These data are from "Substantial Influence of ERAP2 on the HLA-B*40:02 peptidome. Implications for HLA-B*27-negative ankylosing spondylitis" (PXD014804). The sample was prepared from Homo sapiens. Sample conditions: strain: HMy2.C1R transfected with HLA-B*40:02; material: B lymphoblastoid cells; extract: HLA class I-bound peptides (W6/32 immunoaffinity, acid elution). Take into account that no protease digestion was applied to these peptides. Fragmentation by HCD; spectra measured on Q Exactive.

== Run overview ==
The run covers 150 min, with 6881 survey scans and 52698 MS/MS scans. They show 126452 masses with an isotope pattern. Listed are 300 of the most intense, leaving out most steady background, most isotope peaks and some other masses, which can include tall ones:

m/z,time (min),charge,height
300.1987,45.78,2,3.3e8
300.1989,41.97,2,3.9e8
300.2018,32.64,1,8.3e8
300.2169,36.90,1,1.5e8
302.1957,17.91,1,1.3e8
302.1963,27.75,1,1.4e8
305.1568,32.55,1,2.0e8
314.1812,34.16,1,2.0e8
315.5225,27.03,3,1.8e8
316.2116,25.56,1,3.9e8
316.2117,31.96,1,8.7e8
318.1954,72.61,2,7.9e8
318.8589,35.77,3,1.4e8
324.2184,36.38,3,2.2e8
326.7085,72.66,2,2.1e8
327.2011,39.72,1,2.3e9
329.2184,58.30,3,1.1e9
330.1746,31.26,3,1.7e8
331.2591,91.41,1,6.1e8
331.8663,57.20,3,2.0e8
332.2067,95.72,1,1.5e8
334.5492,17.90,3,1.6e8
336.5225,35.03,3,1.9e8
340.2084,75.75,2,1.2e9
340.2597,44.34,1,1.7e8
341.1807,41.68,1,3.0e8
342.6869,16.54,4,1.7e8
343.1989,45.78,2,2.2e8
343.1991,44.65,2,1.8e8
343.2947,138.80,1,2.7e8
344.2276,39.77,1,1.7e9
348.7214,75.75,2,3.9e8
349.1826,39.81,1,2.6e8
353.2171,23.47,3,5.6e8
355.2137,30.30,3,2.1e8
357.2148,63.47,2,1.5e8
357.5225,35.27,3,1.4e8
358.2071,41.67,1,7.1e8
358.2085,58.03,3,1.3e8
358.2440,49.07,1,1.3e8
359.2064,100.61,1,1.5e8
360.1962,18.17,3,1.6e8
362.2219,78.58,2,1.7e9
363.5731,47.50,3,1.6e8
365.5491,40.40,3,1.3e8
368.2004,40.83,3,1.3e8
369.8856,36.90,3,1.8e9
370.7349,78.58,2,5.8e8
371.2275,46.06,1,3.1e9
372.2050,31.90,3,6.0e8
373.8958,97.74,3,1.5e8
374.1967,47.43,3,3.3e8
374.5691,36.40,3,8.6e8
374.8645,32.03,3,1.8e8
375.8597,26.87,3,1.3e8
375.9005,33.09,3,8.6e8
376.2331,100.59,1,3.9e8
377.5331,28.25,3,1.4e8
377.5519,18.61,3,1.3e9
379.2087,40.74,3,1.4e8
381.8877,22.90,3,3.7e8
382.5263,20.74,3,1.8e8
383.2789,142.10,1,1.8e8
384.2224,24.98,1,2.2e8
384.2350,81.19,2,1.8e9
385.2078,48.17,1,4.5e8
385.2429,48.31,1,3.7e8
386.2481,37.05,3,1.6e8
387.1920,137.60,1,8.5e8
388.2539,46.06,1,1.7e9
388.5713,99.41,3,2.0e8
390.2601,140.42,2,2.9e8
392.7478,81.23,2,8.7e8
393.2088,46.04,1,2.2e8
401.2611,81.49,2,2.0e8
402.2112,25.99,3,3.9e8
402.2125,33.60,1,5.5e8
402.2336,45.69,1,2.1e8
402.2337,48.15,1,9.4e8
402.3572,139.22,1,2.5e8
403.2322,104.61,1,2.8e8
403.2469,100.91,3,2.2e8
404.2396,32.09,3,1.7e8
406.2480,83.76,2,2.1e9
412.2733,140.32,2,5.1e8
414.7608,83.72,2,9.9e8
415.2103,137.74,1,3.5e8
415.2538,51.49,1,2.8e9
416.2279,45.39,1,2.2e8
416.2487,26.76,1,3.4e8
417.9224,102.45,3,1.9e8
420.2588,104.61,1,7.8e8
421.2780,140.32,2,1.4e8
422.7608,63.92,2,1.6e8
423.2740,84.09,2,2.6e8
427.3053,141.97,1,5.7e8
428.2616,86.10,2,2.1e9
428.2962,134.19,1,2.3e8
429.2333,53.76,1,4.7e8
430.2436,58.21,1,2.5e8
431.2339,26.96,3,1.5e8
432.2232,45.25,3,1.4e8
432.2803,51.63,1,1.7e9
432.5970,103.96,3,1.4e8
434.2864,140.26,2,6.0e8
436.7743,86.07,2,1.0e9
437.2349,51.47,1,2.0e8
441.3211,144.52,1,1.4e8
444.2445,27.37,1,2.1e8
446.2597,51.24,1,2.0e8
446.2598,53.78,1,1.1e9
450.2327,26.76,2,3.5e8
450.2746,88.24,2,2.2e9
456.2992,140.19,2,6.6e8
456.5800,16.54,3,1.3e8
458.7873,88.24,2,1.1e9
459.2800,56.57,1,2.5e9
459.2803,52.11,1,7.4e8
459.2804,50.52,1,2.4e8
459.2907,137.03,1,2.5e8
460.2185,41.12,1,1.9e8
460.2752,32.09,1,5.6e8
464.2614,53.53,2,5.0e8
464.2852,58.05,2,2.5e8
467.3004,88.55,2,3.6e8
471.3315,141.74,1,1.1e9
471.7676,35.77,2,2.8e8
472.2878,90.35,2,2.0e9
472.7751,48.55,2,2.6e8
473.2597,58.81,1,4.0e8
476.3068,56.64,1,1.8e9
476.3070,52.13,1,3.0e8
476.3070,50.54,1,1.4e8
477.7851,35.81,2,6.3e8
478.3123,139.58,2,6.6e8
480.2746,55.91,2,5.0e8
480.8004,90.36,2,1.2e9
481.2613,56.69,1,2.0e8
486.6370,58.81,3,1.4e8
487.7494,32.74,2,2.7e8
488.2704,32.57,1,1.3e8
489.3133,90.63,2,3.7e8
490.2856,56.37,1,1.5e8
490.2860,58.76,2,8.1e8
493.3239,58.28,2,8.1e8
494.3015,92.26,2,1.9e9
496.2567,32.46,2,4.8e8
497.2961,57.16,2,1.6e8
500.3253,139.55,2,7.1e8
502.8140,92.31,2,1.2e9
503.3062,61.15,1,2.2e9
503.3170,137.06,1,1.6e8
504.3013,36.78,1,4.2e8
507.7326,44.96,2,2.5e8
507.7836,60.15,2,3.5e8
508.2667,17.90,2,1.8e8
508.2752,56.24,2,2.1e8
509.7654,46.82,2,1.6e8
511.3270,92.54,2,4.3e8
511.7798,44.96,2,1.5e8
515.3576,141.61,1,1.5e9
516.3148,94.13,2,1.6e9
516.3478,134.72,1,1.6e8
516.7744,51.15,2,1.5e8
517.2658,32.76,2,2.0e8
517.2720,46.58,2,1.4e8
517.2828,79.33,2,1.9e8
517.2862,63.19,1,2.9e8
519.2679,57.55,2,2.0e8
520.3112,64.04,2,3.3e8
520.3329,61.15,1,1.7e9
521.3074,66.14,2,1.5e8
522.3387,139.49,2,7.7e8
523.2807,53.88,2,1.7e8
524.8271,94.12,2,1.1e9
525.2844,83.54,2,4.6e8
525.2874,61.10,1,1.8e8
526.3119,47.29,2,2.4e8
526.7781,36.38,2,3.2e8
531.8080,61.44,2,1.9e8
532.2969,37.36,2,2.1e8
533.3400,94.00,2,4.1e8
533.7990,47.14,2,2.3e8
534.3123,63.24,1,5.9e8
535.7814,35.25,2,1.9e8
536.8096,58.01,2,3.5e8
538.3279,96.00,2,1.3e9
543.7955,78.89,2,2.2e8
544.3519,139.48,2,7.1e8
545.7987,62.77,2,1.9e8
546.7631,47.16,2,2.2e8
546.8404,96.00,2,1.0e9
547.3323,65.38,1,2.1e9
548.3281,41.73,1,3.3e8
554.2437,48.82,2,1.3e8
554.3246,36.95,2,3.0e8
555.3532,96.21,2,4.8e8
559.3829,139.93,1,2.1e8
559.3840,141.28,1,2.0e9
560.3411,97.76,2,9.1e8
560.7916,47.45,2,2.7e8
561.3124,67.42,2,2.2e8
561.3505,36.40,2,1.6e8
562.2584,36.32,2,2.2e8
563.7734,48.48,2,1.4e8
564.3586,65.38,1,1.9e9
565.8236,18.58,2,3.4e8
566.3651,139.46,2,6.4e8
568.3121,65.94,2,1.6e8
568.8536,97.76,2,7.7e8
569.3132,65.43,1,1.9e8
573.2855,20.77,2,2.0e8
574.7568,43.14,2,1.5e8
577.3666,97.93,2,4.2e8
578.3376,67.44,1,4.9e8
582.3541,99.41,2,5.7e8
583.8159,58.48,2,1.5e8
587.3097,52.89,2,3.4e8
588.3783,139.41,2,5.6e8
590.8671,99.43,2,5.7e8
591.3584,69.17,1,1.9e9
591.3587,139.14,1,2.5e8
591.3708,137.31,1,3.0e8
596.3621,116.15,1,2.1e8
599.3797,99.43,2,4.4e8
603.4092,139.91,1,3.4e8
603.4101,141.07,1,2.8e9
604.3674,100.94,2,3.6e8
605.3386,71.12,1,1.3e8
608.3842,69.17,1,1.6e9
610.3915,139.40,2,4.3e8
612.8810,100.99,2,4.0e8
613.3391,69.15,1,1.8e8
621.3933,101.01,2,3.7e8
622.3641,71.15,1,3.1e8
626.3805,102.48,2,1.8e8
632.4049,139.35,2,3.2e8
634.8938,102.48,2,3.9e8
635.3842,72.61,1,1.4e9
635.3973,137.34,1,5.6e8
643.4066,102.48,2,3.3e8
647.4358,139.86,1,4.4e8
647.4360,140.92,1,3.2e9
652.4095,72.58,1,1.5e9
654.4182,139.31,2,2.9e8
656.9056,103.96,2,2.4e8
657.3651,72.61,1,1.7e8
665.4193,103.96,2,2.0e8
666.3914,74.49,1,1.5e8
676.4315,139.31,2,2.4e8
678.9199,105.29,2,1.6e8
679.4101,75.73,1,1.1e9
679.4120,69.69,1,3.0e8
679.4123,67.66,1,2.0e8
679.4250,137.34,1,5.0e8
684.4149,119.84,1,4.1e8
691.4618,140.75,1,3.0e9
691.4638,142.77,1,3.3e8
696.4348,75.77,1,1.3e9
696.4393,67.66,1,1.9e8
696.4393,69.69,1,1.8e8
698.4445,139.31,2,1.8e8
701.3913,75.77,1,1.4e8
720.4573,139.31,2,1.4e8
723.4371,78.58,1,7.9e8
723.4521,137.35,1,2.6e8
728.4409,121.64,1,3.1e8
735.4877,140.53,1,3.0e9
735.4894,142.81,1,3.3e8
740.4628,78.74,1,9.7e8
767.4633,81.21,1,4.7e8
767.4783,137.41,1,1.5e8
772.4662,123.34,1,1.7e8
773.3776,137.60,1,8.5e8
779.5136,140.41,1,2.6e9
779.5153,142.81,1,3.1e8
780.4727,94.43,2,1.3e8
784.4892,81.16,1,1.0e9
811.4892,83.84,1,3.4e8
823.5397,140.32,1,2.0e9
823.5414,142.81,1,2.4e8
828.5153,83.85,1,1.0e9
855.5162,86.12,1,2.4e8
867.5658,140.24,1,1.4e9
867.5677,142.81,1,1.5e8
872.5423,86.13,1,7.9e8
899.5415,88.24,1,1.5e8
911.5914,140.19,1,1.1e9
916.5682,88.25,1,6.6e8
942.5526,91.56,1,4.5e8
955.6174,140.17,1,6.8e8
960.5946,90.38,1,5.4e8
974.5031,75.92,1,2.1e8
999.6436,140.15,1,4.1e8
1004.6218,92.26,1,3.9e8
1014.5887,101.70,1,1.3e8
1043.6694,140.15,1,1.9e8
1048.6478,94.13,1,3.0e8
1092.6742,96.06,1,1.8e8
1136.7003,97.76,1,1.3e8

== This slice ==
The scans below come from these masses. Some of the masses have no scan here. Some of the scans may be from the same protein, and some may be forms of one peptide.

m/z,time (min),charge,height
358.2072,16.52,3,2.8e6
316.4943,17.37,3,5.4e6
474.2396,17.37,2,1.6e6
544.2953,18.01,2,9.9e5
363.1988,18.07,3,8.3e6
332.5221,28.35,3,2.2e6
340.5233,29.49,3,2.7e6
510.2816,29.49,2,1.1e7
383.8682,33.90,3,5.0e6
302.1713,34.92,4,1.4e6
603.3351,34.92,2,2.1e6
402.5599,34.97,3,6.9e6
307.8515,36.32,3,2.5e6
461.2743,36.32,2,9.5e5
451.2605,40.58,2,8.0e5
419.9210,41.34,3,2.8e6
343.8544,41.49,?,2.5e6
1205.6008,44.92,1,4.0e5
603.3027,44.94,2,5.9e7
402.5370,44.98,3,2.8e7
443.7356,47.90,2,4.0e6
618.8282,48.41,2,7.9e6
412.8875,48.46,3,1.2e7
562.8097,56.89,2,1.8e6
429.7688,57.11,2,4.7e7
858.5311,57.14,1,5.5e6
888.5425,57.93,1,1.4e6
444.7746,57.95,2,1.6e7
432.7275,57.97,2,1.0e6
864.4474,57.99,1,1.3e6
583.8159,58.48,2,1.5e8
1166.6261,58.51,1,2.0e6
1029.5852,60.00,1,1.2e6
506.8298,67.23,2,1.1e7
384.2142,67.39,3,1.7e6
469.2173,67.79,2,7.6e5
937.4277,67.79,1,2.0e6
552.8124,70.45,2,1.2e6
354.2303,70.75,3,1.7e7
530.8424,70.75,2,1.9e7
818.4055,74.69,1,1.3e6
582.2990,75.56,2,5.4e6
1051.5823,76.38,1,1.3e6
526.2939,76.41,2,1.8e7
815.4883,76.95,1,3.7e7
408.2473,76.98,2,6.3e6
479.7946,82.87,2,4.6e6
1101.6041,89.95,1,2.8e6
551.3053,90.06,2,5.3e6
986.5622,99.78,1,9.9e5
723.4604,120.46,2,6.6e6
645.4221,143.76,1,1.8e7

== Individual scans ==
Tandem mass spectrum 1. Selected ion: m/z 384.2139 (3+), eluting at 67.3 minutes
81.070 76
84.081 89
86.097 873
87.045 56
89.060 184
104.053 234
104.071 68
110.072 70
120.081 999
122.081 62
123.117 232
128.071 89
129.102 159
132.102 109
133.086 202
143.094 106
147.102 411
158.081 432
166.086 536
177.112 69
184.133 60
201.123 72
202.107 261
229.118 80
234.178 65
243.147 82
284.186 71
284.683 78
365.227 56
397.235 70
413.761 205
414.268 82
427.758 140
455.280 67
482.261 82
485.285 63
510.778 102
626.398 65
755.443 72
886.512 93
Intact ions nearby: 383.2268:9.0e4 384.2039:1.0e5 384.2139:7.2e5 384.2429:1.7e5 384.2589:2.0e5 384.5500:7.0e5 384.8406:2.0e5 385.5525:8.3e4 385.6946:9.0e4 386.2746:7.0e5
Possible sequences:
#1 REKIVEVMF	95%
Fragment ions: {"84.081": "immonium K-NH3", "86.097": "immonium L/I", "104.053": "immonium M", "120.081": "immonium F", "166.086": "y1", "201.123": "internal VE-CO", "229.118": "internal VE", "427.758": "b7^2+", "626.398": "b5", "755.443": "b6"}

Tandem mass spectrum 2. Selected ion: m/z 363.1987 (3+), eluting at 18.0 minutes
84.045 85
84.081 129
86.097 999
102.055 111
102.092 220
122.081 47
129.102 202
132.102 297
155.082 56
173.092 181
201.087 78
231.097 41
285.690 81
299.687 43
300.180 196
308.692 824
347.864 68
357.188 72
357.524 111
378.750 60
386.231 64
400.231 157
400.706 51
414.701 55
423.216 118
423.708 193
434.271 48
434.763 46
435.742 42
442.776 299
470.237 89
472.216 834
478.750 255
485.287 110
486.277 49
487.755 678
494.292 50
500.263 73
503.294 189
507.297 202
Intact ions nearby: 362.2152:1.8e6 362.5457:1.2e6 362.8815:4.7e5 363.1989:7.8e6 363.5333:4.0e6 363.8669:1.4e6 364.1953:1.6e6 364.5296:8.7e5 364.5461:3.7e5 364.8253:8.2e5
Possible sequences:
#1 AERDAREKL	99%
Fragment ions: {"84.045": "immonium E-H2O", "84.081": "immonium K-NH3", "86.097": "immonium L/I", "102.055": "immonium E", "132.102": "y1", "173.092": "a2", "201.087": "b2", "299.687": "y5-H2O^2+", "300.180": "y5-NH3^2+", "308.692": "y5^2+", "357.188": "b3", "357.524": "precursor-NH3^3+", "414.701": "b7^2+", "435.742": "y7-NH3^2+", "470.237": "b8-NH3^2+", "472.216": "b4", "478.750": "b8^2+", "500.263": "y8-NH3^2+"}

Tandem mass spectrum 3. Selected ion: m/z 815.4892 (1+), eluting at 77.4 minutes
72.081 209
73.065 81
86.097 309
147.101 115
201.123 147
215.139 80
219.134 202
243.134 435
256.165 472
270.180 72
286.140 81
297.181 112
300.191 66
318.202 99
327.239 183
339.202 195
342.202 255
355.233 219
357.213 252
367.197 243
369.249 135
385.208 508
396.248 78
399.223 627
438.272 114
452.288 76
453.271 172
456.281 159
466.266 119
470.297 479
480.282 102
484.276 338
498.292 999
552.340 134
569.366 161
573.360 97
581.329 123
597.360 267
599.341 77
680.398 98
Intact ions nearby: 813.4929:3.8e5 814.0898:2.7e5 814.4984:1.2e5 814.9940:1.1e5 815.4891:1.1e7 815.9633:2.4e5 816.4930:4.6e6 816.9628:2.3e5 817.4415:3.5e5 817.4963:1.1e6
Possible sequences:
#1 IEVGVVTV	99%
Fragment ions: {"72.081": "immonium V", "86.097": "immonium L/I", "201.123": "y2-H2O", "215.139": "a2", "219.134": "y2", "243.134": "b2", "256.165": "internal VGV", "286.140": "internal EVG", "300.191": "y3-H2O", "318.202": "y3", "342.202": "b3", "355.233": "internal VGVV", "357.213": "internal GVVT", "385.208": "internal EVGV", "399.223": "b4", "456.281": "y5-H2O", "470.297": "a5", "480.282": "b5-H2O", "498.292": "b5", "569.366": "a6", "573.360": "y6", "597.360": "b6", "680.398": "b7-H2O"}

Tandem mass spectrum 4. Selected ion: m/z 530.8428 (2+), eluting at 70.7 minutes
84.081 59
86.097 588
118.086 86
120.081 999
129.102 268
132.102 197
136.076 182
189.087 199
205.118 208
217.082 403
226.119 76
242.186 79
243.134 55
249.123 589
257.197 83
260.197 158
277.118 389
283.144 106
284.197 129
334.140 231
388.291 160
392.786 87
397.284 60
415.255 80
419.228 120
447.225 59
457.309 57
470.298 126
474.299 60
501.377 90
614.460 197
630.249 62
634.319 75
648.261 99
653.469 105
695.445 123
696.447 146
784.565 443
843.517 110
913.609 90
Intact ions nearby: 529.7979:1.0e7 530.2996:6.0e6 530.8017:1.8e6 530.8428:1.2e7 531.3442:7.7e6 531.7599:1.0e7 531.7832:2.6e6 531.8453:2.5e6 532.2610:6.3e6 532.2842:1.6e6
Possible sequences:
#1 FEGILIKKL	99%
Fragment ions: {"84.081": "immonium K-NH3", "86.097": "immonium L/I", "120.081": "immonium F", "132.102": "y1", "242.186": "y2-H2O", "249.123": "a2", "257.197": "internal KK", "260.197": "y2", "277.118": "b2", "284.197": "internal GIL", "334.140": "b3", "388.291": "y3", "392.786": "y7^2+", "419.228": "a4", "447.225": "b4", "457.309": "y8^2+", "501.377": "y4", "614.460": "y5", "784.565": "y7", "913.609": "y8"}

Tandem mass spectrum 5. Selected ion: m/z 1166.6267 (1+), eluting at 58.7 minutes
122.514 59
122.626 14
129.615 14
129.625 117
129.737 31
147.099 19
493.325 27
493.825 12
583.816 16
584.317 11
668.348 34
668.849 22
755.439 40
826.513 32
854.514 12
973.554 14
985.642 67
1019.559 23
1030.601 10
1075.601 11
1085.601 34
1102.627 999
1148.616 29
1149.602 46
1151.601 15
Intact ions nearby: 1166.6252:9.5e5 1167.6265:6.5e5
Possible sequences:
#1 REKIVEVM(ox)F	90%
Fragment ions: {"755.439": "b6", "826.513": "a7", "854.514": "b7", "1102.627": "precursor-CH4SO", "1148.616": "precursor-H2O", "1149.602": "precursor-NH3"}

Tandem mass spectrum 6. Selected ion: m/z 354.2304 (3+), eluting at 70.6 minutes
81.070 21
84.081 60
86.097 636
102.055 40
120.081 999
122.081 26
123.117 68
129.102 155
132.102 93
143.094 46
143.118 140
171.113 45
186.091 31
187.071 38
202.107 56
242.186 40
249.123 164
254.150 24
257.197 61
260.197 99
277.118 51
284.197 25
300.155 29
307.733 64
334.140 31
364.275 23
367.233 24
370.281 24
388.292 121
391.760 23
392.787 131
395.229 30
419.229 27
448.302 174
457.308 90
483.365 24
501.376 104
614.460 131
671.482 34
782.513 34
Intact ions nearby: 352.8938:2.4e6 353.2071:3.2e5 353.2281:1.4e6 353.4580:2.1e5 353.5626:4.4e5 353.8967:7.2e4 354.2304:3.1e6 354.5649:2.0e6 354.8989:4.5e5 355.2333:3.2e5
The same neutral mass as scan 4, in a different charge state and at about the same time. The peaks in common include scan 4's b3, y1, y2, y3, y4, y5, y7^2+ and y8^2+.
Possible sequences:
#1 FEGILIKKL	99%
Fragment ions: {"84.081": "immonium K-NH3", "86.097": "immonium L/I", "102.055": "immonium E", "120.081": "immonium F", "132.102": "y1", "143.118": "internal GI-CO", "171.113": "internal GI", "187.071": "internal EG", "242.186": "y2-H2O", "249.123": "a2", "257.197": "internal KK", "260.197": "y2", "277.118": "b2", "284.197": "internal GIL", "300.155": "internal EGI", "307.733": "y5^2+", "334.140": "b3", "364.275": "y6^2+", "370.281": "y3-H2O", "388.292": "y3", "392.787": "y7^2+", "448.302": "y8-H2O^2+", "457.308": "y8^2+", "483.365": "y4-H2O", "501.376": "y4", "614.460": "y5"}

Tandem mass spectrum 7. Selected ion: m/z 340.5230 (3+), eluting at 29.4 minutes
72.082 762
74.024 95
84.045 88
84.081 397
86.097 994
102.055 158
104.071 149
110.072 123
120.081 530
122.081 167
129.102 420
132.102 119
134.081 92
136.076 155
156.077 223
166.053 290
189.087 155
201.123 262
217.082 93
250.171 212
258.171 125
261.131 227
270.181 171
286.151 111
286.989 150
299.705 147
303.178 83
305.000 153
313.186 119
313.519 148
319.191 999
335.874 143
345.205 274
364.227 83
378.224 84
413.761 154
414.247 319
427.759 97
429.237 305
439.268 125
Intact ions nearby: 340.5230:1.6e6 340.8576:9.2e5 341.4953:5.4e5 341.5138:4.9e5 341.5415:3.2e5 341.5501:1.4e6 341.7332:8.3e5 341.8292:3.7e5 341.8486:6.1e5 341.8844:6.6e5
Possible sequences:
#1 REKIVEVM(ox)	98%
Fragment ions: {"72.082": "immonium V", "84.045": "immonium E-H2O", "84.081": "immonium K-NH3", "86.097": "immonium L/I", "102.055": "immonium E", "166.053": "y1", "201.123": "y2-CH4SO", "286.151": "b2", "319.191": "precursor-CH4SO^3+", "378.224": "b6^2+", "414.247": "b3", "427.759": "b7^2+", "429.237": "y4-CH4SO"}

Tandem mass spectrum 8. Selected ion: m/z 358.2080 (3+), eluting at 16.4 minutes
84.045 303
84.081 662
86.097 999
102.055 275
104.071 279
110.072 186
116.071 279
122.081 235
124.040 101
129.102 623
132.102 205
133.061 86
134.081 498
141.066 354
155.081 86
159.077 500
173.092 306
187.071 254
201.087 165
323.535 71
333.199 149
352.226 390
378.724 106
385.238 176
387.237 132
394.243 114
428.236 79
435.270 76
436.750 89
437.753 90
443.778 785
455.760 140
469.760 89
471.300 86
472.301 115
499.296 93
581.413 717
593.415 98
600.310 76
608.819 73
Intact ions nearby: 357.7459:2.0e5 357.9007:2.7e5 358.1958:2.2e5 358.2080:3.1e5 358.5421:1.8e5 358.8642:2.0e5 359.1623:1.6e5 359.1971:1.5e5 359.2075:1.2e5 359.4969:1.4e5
Possible sequences:
#1 TAIVNRTIAN	80%
Fragment ions: {"86.097": "immonium L/I", "133.061": "y1", "155.081": "b2-H2O", "173.092": "b2", "187.071": "y2-NH3", "378.724": "b7^2+", "385.238": "b4", "435.270": "b8^2+", "499.296": "b5"}

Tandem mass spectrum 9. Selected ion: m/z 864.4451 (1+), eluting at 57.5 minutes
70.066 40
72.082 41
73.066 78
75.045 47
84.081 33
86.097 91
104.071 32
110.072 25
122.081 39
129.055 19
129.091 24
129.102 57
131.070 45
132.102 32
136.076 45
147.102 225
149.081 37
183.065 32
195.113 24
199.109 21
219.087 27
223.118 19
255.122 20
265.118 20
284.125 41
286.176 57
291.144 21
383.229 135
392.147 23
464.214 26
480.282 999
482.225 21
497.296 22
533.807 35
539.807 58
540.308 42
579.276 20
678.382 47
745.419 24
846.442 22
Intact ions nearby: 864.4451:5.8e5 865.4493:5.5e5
Possible sequences:
#1 GEPTPPPGL	99%
Fragment ions: {"70.066": "immonium P", "86.097": "immonium L/I", "132.102": "y1", "195.113": "internal PP", "199.109": "internal PT", "284.125": "b3", "286.176": "y3", "383.229": "y4", "464.214": "b5-H2O", "480.282": "y5", "482.225": "b5", "579.276": "b6", "678.382": "y7", "846.442": "precursor-H2O"}

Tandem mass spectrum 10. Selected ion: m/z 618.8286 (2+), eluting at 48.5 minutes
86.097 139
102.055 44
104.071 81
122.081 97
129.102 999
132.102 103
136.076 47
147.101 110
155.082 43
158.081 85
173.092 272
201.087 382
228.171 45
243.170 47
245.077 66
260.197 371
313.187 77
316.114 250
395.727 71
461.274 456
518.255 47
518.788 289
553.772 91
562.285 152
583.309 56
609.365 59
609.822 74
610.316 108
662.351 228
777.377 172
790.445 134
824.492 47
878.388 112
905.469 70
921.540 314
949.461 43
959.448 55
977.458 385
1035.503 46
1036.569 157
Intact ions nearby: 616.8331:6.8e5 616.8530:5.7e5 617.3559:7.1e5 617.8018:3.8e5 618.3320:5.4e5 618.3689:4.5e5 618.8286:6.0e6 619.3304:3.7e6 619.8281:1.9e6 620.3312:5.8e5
Possible sequences:
#1 AEDPSKSYVKL	99%
Fragment ions: {"86.097": "immonium L/I", "102.055": "immonium E", "132.102": "y1", "136.076": "immonium Y", "173.092": "a2", "201.087": "b2", "228.171": "internal VK", "243.170": "y2-NH3", "245.077": "internal ED", "260.197": "y2", "313.187": "internal PSK", "316.114": "b3", "461.274": "y8^2+", "518.788": "y9^2+", "583.309": "y10^2+", "609.365": "y5", "609.822": "precursor-H2O^2+", "610.316": "precursor-NH3^2+", "662.351": "internal PSKSYV", "824.492": "y7", "878.388": "b8", "921.540": "y8", "949.461": "a9", "959.448": "b9-H2O", "977.458": "b9", "1036.569": "y9"}

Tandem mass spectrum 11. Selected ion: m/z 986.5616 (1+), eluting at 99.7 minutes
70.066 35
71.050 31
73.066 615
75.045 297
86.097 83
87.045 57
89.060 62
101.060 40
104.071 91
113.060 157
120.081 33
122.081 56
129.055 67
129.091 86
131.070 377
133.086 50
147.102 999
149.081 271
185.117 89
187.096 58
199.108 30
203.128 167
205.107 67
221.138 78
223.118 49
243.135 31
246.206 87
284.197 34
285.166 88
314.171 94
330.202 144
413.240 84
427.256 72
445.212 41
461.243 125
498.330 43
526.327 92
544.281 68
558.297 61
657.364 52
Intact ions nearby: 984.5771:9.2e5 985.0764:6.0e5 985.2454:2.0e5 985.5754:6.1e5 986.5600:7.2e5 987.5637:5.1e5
Possible sequences:
#1 LEALVMPTL	90%
Fragment ions: {"70.066": "immonium P", "86.097": "immonium L/I", "243.135": "b2", "314.171": "b3", "330.202": "y3", "427.256": "b4", "461.243": "y4", "498.330": "a5", "526.327": "b5", "657.364": "b6"}

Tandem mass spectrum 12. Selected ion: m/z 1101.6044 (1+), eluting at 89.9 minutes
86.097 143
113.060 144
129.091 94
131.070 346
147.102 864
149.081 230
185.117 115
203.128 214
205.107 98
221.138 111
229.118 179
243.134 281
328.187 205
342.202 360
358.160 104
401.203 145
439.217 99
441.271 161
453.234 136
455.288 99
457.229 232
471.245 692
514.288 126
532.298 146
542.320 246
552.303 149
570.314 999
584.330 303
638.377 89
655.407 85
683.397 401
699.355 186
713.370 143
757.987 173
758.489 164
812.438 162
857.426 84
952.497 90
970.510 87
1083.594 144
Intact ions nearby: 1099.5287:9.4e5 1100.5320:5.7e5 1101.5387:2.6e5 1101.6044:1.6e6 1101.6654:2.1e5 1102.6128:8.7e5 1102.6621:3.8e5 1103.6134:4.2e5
Possible sequences:
#1 LEVEVIEGTL	99%
Fragment ions: {"86.097": "immonium L/I", "229.118": "internal EV", "243.134": "b2", "328.187": "internal VEV", "342.202": "b3", "358.160": "internal EVE", "401.203": "y4-H2O", "441.271": "internal VEVI", "457.229": "internal EVEV", "471.245": "b4", "514.288": "y5-H2O", "532.298": "y5", "542.320": "a5", "552.303": "b5-H2O", "570.314": "b5", "655.407": "a6", "683.397": "b6", "812.438": "b7", "952.497": "b9-H2O", "970.510": "b9", "1083.594": "precursor-H2O"}

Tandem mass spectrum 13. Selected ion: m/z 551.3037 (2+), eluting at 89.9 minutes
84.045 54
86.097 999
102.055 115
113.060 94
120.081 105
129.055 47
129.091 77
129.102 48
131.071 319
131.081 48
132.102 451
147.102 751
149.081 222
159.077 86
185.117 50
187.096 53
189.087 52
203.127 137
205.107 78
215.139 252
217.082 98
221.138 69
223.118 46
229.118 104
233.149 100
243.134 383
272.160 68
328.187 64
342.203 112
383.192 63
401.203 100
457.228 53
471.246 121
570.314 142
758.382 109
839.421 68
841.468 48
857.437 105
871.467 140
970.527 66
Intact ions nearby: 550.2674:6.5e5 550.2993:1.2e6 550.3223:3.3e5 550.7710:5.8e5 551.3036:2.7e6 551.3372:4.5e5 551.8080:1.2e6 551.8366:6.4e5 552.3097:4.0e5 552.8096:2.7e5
Same neutral mass as scan 12, at another charge and at about the same time. Recurring here: that scan's b2, b3, b4 and b5.
Possible sequences:
#1 LEVEVIEGTL	99%
Fragment ions: {"84.045": "immonium E-H2O", "86.097": "immonium L/I", "102.055": "immonium E", "131.081": "internal GT-CO", "132.102": "y1", "159.077": "internal GT", "215.139": "a2", "229.118": "internal EV", "233.149": "y2", "243.134": "b2", "272.160": "y3-H2O", "328.187": "internal VEV", "342.203": "b3", "401.203": "y4-H2O", "457.228": "internal EVEV", "471.246": "b4", "570.314": "b5", "841.468": "y8-H2O"}

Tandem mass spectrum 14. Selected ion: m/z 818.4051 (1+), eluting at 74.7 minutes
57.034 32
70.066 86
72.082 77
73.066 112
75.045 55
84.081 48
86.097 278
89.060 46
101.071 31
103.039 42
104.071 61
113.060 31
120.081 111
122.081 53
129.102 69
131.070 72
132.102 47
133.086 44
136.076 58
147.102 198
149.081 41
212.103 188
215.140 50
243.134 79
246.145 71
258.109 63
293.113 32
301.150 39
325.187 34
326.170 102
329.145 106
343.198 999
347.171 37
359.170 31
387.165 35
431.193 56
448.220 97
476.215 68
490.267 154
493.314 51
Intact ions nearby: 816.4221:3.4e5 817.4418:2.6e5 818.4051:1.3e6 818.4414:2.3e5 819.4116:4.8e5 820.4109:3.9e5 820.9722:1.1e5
Possible sequences:
#1 AEGAFPNL	99%
Fragment ions: {"70.066": "immonium P", "86.097": "immonium L/I", "120.081": "immonium F", "132.102": "y1", "212.103": "internal PN", "246.145": "y2", "258.109": "b3", "301.150": "a4", "325.187": "y3-H2O", "329.145": "b4", "343.198": "y3", "359.170": "internal FPN", "448.220": "a5", "476.215": "b5", "490.267": "y4"}

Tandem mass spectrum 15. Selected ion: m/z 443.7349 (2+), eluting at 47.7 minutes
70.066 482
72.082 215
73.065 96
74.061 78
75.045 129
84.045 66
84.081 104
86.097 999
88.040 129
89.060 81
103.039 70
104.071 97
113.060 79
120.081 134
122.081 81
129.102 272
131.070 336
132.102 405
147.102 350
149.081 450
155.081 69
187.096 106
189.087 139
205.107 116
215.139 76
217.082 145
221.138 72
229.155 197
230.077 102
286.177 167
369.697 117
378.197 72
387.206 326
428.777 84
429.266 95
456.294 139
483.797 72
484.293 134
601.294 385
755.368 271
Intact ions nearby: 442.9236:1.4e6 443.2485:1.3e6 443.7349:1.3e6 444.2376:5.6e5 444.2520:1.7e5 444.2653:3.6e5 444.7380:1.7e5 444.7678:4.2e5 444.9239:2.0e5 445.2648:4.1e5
Possible sequences:
#1 SERLDPGL	90%
Fragment ions: {"70.066": "immonium P", "84.045": "immonium E-H2O", "86.097": "immonium L/I", "88.040": "immonium D", "132.102": "y1", "189.087": "a2", "217.082": "b2", "286.177": "y3", "601.294": "b5", "755.368": "b7"}

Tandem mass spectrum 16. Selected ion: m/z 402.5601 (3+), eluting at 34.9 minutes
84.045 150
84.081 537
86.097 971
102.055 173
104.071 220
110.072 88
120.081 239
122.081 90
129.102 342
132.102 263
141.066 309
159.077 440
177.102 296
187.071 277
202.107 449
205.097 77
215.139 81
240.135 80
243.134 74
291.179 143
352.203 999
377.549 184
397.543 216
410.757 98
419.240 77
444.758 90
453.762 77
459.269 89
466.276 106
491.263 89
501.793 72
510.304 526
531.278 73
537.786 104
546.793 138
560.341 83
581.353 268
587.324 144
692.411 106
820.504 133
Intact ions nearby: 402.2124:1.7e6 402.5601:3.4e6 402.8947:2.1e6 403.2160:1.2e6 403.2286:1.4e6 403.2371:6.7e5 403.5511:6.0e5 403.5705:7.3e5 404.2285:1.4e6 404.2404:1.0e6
Possible sequences:
#1 GEAQKFREKL	90%
Fragment ions: {"84.045": "immonium E-H2O", "84.081": "immonium K-NH3", "86.097": "immonium L/I", "102.055": "immonium E", "120.081": "immonium F", "132.102": "y1", "159.077": "a2", "187.071": "b2", "410.757": "y6^2+", "466.276": "y7-NH3^2+", "501.793": "y8-NH3^2+", "510.304": "y8^2+", "537.786": "b9^2+", "692.411": "y5", "820.504": "y6"}

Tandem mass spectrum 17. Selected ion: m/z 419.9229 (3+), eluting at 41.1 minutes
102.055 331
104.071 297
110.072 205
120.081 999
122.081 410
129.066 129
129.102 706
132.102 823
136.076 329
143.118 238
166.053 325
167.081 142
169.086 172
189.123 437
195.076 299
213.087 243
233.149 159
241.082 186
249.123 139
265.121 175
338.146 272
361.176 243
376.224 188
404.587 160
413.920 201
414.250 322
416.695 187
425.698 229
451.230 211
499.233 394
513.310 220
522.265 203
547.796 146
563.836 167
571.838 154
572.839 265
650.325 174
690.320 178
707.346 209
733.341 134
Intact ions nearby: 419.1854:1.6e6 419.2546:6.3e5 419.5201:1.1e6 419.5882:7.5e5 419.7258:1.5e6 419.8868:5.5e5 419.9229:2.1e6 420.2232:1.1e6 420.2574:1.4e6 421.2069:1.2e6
Possible sequences:
#1 REKLQEIKTL	90%
Fragment ions: {"102.055": "immonium E", "132.102": "y1", "233.149": "y2", "413.920": "precursor-H2O^3+", "414.250": "b3", "513.310": "b8^2+", "563.836": "b9^2+"}

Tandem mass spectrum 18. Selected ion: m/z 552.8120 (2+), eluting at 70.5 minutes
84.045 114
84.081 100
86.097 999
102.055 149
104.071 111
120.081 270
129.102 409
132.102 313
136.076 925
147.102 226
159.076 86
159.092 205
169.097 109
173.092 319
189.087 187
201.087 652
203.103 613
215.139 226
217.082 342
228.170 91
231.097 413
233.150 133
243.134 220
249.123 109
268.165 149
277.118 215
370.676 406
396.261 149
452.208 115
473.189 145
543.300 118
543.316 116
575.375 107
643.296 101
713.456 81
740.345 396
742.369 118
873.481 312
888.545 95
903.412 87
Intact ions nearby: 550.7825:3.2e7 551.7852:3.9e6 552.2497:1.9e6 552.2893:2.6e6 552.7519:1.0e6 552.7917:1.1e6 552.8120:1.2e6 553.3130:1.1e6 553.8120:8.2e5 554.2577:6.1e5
Possible sequences:
#1 SEAELLTKTL	90%
Fragment ions: {"84.045": "immonium E-H2O", "84.081": "immonium K-NH3", "86.097": "immonium L/I", "102.055": "immonium E", "132.102": "y1", "189.087": "a2", "215.139": "y2-H2O", "217.082": "b2", "233.150": "y2", "575.375": "y5", "888.545": "y8"}

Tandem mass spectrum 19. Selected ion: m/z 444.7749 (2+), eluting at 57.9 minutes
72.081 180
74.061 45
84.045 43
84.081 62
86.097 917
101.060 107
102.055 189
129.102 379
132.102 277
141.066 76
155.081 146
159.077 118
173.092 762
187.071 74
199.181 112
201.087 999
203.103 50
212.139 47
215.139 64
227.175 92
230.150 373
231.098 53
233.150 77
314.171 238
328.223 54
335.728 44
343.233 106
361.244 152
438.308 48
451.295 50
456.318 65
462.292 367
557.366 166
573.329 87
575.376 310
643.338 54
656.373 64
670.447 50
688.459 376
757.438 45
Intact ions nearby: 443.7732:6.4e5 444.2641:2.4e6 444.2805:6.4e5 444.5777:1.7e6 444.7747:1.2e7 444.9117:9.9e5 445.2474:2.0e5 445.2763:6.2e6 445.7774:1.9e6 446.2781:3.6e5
Relative to scan 18, this peptide measures about 216.07 Da lighter. The peaks in common include scan 18's y1, y2 and y5.
Possible sequences:
#1 AELLTKTL	99%
Fragment ions: {"74.061": "immonium T", "84.045": "immonium E-H2O", "84.081": "immonium K-NH3", "86.097": "immonium L/I", "102.055": "immonium E", "132.102": "y1", "173.092": "a2", "199.181": "internal LL-CO", "201.087": "b2", "212.139": "internal TK-H2O", "215.139": "y2-H2O", "227.175": "internal LL", "230.150": "internal TK", "233.150": "y2", "314.171": "b3", "328.223": "internal LLT", "335.728": "y6-H2O^2+", "343.233": "y3-H2O", "361.244": "y3", "456.318": "internal LLTK", "462.292": "y4", "557.366": "y5-H2O", "575.376": "y5", "670.447": "y6-H2O", "688.459": "y6", "757.438": "b7"}

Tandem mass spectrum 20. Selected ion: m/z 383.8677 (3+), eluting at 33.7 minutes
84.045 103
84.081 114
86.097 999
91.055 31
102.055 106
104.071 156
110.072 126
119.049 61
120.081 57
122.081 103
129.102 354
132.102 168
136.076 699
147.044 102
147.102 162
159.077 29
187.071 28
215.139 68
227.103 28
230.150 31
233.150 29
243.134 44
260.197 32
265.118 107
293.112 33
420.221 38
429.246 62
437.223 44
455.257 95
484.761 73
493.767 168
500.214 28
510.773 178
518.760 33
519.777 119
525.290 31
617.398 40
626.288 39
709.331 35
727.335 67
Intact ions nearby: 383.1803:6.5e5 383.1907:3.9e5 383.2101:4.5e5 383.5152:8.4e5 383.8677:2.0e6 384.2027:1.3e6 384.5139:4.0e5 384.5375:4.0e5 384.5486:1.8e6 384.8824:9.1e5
Possible sequences:
#1 YERPNETKI	99%
Fragment ions: {"84.045": "immonium E-H2O", "84.081": "immonium K-NH3", "86.097": "immonium L/I", "102.055": "immonium E", "132.102": "y1", "136.076": "immonium Y", "230.150": "internal TK", "260.197": "y2", "265.118": "a2", "293.112": "b2", "429.246": "y7^2+", "484.761": "y8-H2O^2+", "493.767": "y8^2+"}

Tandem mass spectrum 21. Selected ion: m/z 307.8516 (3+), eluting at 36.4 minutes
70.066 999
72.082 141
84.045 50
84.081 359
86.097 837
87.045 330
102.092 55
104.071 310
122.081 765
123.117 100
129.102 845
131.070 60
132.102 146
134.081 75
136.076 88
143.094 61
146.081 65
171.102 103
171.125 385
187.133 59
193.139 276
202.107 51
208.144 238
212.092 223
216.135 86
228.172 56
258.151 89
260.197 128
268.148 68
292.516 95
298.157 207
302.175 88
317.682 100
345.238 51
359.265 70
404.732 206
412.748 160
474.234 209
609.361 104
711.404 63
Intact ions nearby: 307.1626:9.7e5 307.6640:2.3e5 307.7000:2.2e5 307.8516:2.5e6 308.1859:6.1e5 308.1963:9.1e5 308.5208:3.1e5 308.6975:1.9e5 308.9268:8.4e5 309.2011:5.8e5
Relative to scan 10, this peptide measures about 315.11 Da lighter. The peaks in common include scan 10's y1, y2 and y5.
Possible sequences:
#1 PSKSYVKL	99%
Fragment ions: {"70.066": "immonium P", "72.082": "immonium V", "84.081": "immonium K-NH3", "86.097": "immonium L/I", "132.102": "y1", "136.076": "immonium Y", "260.197": "y2", "302.175": "precursor-NH3^3+", "359.265": "y3", "412.748": "y7^2+", "609.361": "y5"}

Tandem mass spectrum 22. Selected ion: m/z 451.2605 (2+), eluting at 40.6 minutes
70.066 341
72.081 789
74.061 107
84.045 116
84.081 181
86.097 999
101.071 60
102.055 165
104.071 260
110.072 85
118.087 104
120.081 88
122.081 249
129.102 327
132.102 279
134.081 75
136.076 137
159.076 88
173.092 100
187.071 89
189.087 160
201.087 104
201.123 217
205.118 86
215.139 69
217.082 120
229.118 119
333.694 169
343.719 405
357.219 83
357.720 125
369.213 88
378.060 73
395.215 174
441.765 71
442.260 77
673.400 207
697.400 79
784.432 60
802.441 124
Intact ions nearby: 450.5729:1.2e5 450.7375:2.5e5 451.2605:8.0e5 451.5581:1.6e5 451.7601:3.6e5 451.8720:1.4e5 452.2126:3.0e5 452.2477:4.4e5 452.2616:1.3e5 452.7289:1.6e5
Possible sequences:
#1 VEARLQSV	75%
Fragment ions: {"72.081": "immonium V", "84.045": "immonium E-H2O", "86.097": "immonium L/I", "101.071": "immonium Q", "102.055": "immonium E", "118.087": "y1", "201.123": "a2", "205.118": "y2", "229.118": "b2", "673.400": "y6", "697.400": "b6", "784.432": "b7", "802.441": "y7"}

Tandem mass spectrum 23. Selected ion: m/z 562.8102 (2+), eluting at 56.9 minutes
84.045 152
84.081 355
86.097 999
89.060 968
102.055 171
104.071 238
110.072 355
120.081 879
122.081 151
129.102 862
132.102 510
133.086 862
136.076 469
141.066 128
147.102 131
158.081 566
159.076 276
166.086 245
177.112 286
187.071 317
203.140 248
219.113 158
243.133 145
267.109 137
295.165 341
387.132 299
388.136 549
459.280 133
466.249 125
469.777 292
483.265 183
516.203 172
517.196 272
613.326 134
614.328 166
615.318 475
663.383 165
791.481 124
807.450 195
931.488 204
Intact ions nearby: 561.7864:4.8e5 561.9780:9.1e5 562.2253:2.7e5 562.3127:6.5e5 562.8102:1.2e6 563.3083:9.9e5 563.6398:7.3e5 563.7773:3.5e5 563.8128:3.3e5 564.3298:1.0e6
Possible sequences:
#1 GEFKNKAFAL	99%
Fragment ions: {"84.045": "immonium E-H2O", "84.081": "immonium K-NH3", "86.097": "immonium L/I", "102.055": "immonium E", "120.081": "immonium F", "132.102": "y1", "159.076": "a2", "187.071": "b2", "203.140": "y2", "469.777": "y8^2+", "663.383": "y6", "791.481": "y7"}

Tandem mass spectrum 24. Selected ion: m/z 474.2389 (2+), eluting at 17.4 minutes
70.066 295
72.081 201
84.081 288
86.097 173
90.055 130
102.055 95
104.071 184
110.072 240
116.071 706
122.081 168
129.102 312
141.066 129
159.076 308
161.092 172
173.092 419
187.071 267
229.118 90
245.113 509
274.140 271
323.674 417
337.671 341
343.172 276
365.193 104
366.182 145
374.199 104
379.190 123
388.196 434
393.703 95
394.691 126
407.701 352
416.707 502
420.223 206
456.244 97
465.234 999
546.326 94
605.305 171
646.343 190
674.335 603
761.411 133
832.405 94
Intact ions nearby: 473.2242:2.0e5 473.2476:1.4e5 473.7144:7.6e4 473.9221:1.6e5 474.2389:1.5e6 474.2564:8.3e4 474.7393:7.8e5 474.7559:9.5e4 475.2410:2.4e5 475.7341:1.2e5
Possible sequences:
#1 GERPPHTGP	99%
Fragment ions: {"70.066": "immonium P", "102.055": "immonium E", "110.072": "immonium H", "116.071": "y1", "159.076": "a2", "173.092": "y2", "187.071": "b2", "274.140": "y3", "337.671": "b6^2+", "343.172": "b3", "379.190": "b7-H2O^2+", "388.196": "b7^2+", "407.701": "b8-H2O^2+", "416.707": "b8^2+", "465.234": "precursor-H2O^2+", "605.305": "y6", "646.343": "a6", "674.335": "b6", "761.411": "y7", "832.405": "b8"}

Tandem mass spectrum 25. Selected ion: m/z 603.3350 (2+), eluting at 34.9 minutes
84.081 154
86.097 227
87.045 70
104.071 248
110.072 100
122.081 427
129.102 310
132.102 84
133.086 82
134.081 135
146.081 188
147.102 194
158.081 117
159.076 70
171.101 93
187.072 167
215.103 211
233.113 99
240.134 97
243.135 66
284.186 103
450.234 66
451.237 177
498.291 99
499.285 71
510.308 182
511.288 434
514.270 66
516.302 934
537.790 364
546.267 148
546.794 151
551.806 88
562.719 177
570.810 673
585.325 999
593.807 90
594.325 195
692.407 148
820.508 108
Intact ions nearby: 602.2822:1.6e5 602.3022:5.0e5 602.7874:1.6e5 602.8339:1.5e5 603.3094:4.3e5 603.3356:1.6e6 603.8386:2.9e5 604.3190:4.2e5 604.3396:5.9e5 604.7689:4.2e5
The same neutral mass as scan 16, in a different charge state and at about the same time. The peaks in common include that scan's b2, b9^2+, y1, y5, y6 and y8^2+.
Possible sequences:
#1 GEAQKFREKL	90%
Fragment ions: {"84.081": "immonium K-NH3", "86.097": "immonium L/I", "132.102": "y1", "159.076": "a2", "187.072": "b2", "510.308": "y8^2+", "514.270": "b5", "537.790": "b9^2+", "594.325": "precursor-H2O^2+", "692.407": "y5", "820.508": "y6"}

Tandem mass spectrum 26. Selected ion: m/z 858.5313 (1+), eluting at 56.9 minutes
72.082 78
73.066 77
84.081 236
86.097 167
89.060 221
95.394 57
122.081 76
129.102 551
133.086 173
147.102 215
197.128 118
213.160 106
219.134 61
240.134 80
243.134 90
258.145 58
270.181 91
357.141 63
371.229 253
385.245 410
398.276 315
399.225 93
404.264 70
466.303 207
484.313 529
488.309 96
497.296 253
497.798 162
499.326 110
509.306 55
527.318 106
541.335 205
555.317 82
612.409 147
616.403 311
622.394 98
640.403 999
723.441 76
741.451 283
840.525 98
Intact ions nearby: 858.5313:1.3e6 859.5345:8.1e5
Possible sequences:
#1 LEKLGVTV	99%
Fragment ions: {"72.082": "immonium V", "84.081": "immonium K-NH3", "86.097": "immonium L/I", "219.134": "y2", "240.134": "internal EK-H2O", "243.134": "b2", "258.145": "internal EK", "270.181": "internal LGV", "371.229": "b3", "398.276": "internal KLGV", "466.303": "b4-H2O", "484.313": "b4", "488.309": "y5", "541.335": "b5", "612.409": "a6", "616.403": "y6", "622.394": "b6-H2O", "640.403": "b6", "723.441": "b7-H2O", "741.451": "b7", "840.525": "precursor-H2O"}

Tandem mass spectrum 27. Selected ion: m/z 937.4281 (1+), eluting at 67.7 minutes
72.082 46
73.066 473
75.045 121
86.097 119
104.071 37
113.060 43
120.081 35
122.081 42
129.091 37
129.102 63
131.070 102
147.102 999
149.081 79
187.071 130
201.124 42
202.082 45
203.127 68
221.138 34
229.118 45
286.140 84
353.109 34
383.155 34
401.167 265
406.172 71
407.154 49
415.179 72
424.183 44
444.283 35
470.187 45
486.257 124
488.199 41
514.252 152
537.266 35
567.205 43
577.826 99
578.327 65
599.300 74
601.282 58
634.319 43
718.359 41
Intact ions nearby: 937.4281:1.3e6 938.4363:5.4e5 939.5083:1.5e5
Possible sequences:
#1 GEVDISNGF	99%
Fragment ions: {"72.082": "immonium V", "86.097": "immonium L/I", "120.081": "immonium F", "187.071": "b2", "286.140": "b3", "383.155": "b4-H2O", "401.167": "b4", "406.172": "y4-H2O", "407.154": "y4-NH3", "424.183": "y4", "486.257": "a5", "514.252": "b5", "537.266": "y5", "601.282": "b6"}

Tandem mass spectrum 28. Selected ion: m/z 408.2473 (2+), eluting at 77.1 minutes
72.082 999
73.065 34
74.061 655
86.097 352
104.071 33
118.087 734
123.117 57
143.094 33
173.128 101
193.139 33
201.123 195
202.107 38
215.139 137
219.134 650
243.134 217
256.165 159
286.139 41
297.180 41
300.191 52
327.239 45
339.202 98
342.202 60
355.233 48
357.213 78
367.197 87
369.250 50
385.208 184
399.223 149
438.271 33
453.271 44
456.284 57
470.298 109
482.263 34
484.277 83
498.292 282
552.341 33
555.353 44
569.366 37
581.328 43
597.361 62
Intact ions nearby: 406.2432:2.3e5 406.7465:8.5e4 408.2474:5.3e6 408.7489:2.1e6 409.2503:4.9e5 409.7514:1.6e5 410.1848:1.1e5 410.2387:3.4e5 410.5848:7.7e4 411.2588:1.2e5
The same neutral mass as scan 3, at another charge and at about the same time. Shared peaks include scan 3's b2, b3, b4, b5, b6 and y2.
Possible sequences:
#1 IEVGVVTV	99%
Fragment ions: {"72.082": "immonium V", "74.061": "immonium T", "86.097": "immonium L/I", "118.087": "y1", "201.123": "y2-H2O", "215.139": "a2", "219.134": "y2", "243.134": "b2", "256.165": "internal VGV", "286.139": "internal EVG", "300.191": "y3-H2O", "342.202": "b3", "355.233": "internal VGVV", "357.213": "internal GVVT", "385.208": "internal EVGV", "399.223": "b4", "456.284": "y5-H2O", "470.298": "a5", "498.292": "b5", "555.353": "y6-H2O", "569.366": "a6", "597.361": "b6"}

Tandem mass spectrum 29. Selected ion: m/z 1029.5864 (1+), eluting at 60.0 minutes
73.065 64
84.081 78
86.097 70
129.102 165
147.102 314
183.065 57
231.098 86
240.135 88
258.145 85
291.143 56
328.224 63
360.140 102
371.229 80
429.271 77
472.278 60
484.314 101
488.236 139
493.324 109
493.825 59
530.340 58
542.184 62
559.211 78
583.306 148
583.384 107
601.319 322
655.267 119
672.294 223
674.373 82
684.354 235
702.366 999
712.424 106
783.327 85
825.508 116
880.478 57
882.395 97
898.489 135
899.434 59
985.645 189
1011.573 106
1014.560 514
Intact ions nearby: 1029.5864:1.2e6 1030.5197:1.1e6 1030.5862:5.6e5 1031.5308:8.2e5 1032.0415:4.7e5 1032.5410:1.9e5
Possible sequences:
#1 TEEKLTPVL	99%
Fragment ions: {"84.081": "immonium K-NH3", "86.097": "immonium L/I", "231.098": "b2", "240.135": "internal EK-H2O", "258.145": "internal EK", "328.224": "y3", "360.140": "b3", "371.229": "internal EKL", "429.271": "y4", "472.278": "internal EKLT", "488.236": "b4", "583.306": "b5-H2O", "601.319": "b5", "674.373": "a6", "684.354": "b6-H2O", "702.366": "b6", "880.478": "b8-H2O", "898.489": "b8", "1011.573": "precursor-H2O"}

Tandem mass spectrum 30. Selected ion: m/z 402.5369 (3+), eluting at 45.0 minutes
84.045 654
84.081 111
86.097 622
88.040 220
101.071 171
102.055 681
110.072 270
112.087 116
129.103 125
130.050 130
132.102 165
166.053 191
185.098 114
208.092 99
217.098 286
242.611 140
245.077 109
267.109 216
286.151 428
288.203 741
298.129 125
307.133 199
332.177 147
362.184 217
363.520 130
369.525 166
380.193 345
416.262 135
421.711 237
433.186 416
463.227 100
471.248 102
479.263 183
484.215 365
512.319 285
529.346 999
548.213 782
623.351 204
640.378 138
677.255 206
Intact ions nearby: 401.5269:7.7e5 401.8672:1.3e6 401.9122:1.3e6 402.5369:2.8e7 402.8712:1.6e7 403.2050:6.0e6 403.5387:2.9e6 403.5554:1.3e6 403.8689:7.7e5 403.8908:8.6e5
Possible sequences:
#1 HELVPEHVVM(ox)	85%
Fragment ions: {"84.045": "immonium E-H2O", "86.097": "immonium L/I", "102.055": "immonium E", "110.072": "immonium H", "166.053": "y1", "267.109": "b2", "362.184": "b3-H2O", "380.193": "b3", "421.711": "b7^2+", "463.227": "internal VPEH", "471.248": "b8^2+", "479.263": "b4"}

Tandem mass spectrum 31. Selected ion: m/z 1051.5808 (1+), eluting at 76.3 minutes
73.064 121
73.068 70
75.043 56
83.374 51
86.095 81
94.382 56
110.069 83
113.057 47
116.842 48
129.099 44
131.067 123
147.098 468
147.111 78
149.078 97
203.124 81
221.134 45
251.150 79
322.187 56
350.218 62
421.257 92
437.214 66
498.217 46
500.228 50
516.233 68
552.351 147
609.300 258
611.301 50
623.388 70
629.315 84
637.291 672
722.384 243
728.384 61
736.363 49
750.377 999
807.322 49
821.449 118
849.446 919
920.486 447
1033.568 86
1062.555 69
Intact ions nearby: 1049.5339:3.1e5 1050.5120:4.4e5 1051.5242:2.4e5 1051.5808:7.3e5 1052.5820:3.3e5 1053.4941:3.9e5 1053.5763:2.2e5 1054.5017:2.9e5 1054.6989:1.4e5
Possible sequences:
#1 AEIDAHLVAL	99%
Fragment ions: {"86.095": "immonium L/I", "110.069": "immonium H", "251.150": "internal HL", "322.187": "internal AHL", "350.218": "internal HLV", "421.257": "internal AHLV", "437.214": "internal IDAH", "552.351": "y5", "609.300": "a6", "623.388": "y6", "637.291": "b6", "722.384": "a7", "750.377": "b7", "821.449": "a8", "849.446": "b8", "920.486": "b9", "1033.568": "precursor-H2O"}

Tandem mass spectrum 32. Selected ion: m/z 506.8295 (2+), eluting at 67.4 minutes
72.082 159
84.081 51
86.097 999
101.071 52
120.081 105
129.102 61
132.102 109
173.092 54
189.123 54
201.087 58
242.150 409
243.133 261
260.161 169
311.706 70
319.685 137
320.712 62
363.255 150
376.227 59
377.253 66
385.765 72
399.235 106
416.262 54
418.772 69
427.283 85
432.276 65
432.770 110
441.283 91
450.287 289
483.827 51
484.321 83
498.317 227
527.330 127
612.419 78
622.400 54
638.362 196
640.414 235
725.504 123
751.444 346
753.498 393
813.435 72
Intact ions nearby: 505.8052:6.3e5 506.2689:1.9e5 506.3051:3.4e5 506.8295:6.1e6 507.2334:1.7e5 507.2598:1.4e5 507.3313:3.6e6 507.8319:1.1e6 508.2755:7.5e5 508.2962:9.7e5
Possible sequences:
#1 REIKILQL	99%
Fragment ions: {"84.081": "immonium K-NH3", "86.097": "immonium L/I", "101.071": "immonium Q", "132.102": "y1", "242.150": "y2-H2O", "243.133": "y2-NH3", "260.161": "y2", "311.706": "b5-H2O^2+", "320.712": "b5^2+", "377.253": "b6^2+", "399.235": "b3", "432.276": "b7-H2O^2+", "432.770": "b7-NH3^2+", "441.283": "b7^2+", "498.317": "precursor-NH3^2+", "527.330": "b4", "612.419": "a5", "622.400": "b5-H2O", "640.414": "b5", "725.504": "a6", "753.498": "b6"}

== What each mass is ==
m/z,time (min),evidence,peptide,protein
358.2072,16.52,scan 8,TAIVNRTIAN (uncertain),-
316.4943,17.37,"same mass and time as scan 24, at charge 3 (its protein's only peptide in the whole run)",GERPPHTGP,PVRIG (rests on one peptide)
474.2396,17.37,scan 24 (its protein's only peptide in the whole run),GERPPHTGP,PVRIG (rests on one peptide)
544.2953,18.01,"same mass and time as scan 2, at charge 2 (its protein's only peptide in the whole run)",AERDAREKL,COG3 (rests on one peptide)
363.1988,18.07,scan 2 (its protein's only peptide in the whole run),AERDAREKL,COG3 (rests on one peptide)
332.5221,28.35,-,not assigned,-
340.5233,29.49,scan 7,REKIVEVM(ox),ACTR2
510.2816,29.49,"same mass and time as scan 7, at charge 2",REKIVEVM(ox),ACTR2
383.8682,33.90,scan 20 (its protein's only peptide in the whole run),YERPNETKI,CKAP2L (rests on one peptide)
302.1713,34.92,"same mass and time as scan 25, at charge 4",GEAQKFREKL,TAP1
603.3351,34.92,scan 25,GEAQKFREKL,TAP1
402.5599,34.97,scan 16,GEAQKFREKL,TAP1
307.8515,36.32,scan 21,PSKSYVKL,HAT1
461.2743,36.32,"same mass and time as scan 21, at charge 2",PSKSYVKL,HAT1
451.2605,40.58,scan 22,VEARLQSV (uncertain),"DCTN2, if the peptide is right"
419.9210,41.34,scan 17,REKLQEIKTL,TAP1
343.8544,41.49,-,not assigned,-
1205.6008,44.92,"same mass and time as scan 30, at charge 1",HELVPEHVVM(ox),POLR2E
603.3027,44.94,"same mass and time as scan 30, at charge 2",HELVPEHVVM(ox),POLR2E
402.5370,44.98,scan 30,HELVPEHVVM(ox),POLR2E
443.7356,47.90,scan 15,SERLDPGL,KIFC1
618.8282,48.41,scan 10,AEDPSKSYVKL,HAT1
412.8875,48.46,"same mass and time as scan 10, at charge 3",AEDPSKSYVKL,HAT1
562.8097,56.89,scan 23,GEFKNKAFAL,PPA2
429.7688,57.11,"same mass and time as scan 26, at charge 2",LEKLGVTV,ACTR2
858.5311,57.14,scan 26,LEKLGVTV,ACTR2
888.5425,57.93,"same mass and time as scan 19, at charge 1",AELLTKTL,TDG
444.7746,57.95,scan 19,AELLTKTL,TDG
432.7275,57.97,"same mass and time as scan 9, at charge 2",GEPTPPPGL,KIFC1
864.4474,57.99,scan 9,GEPTPPPGL,KIFC1
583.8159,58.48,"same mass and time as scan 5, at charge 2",REKIVEVM(ox)F,ACTR2
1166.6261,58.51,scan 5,REKIVEVM(ox)F,ACTR2
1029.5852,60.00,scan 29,TEEKLTPVL,DCTN2
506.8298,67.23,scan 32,REIKILQL,CDK9
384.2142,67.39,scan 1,REKIVEVMF,ACTR2
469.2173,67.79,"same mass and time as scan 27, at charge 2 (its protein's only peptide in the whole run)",GEVDISNGF,USP16 (rests on one peptide)
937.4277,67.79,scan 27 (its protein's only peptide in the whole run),GEVDISNGF,USP16 (rests on one peptide)
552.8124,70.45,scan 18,SEAELLTKTL,TDG
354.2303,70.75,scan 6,FEGILIKKL,BCL2A1
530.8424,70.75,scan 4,FEGILIKKL,BCL2A1
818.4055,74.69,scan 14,AEGAFPNL,IER2
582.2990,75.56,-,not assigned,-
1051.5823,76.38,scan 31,AEIDAHLVAL,PSMA6
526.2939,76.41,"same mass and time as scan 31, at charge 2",AEIDAHLVAL,PSMA6
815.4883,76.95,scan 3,IEVGVVTV,PSMA6
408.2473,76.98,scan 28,IEVGVVTV,PSMA6
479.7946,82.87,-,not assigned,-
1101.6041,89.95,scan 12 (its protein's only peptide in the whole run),LEVEVIEGTL,TRMT112 (rests on one peptide)
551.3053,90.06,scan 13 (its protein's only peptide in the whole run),LEVEVIEGTL,TRMT112 (rests on one peptide)
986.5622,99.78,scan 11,LEALVMPTL,PPP2R1A
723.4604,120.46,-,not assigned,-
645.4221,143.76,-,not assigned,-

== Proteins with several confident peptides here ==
- Scans 1, 5, 7 and 26: 3 peptides of Actin-related protein 2 (ACTR2, P61160). These scans cover residues 120-128 and 386-393 of its 394 residues.
- Scans 3, 28 and 31: 2 peptides of Proteasome subunit alpha type-6 (PSMA6, P60900). These scans cover residues 215-222 and 233-242 of its 246 residues.
- Scans 9 and 15: 2 peptides of Kinesin-like protein KIFC1 (KIFC1, Q9BW19). These scans cover residues 323-331 and 569-576 of its 673 residues.
- Scans 10 and 21: 2 peptides of Histone acetyltransferase type B catalytic subunit (HAT1, O14929). These scans cover residues 275-285 of its 419 residues.
- Scans 16, 17 and 25: 2 peptides of Antigen peptide transporter 1 (TAP1, Q03518). These scans cover residues 385-400 of its 748 residues.
- Scans 18 and 19: 2 peptides of G/T mismatch-specific thymine DNA glycosylase (TDG, Q13569). These scans cover residues 115-124 of its 410 residues.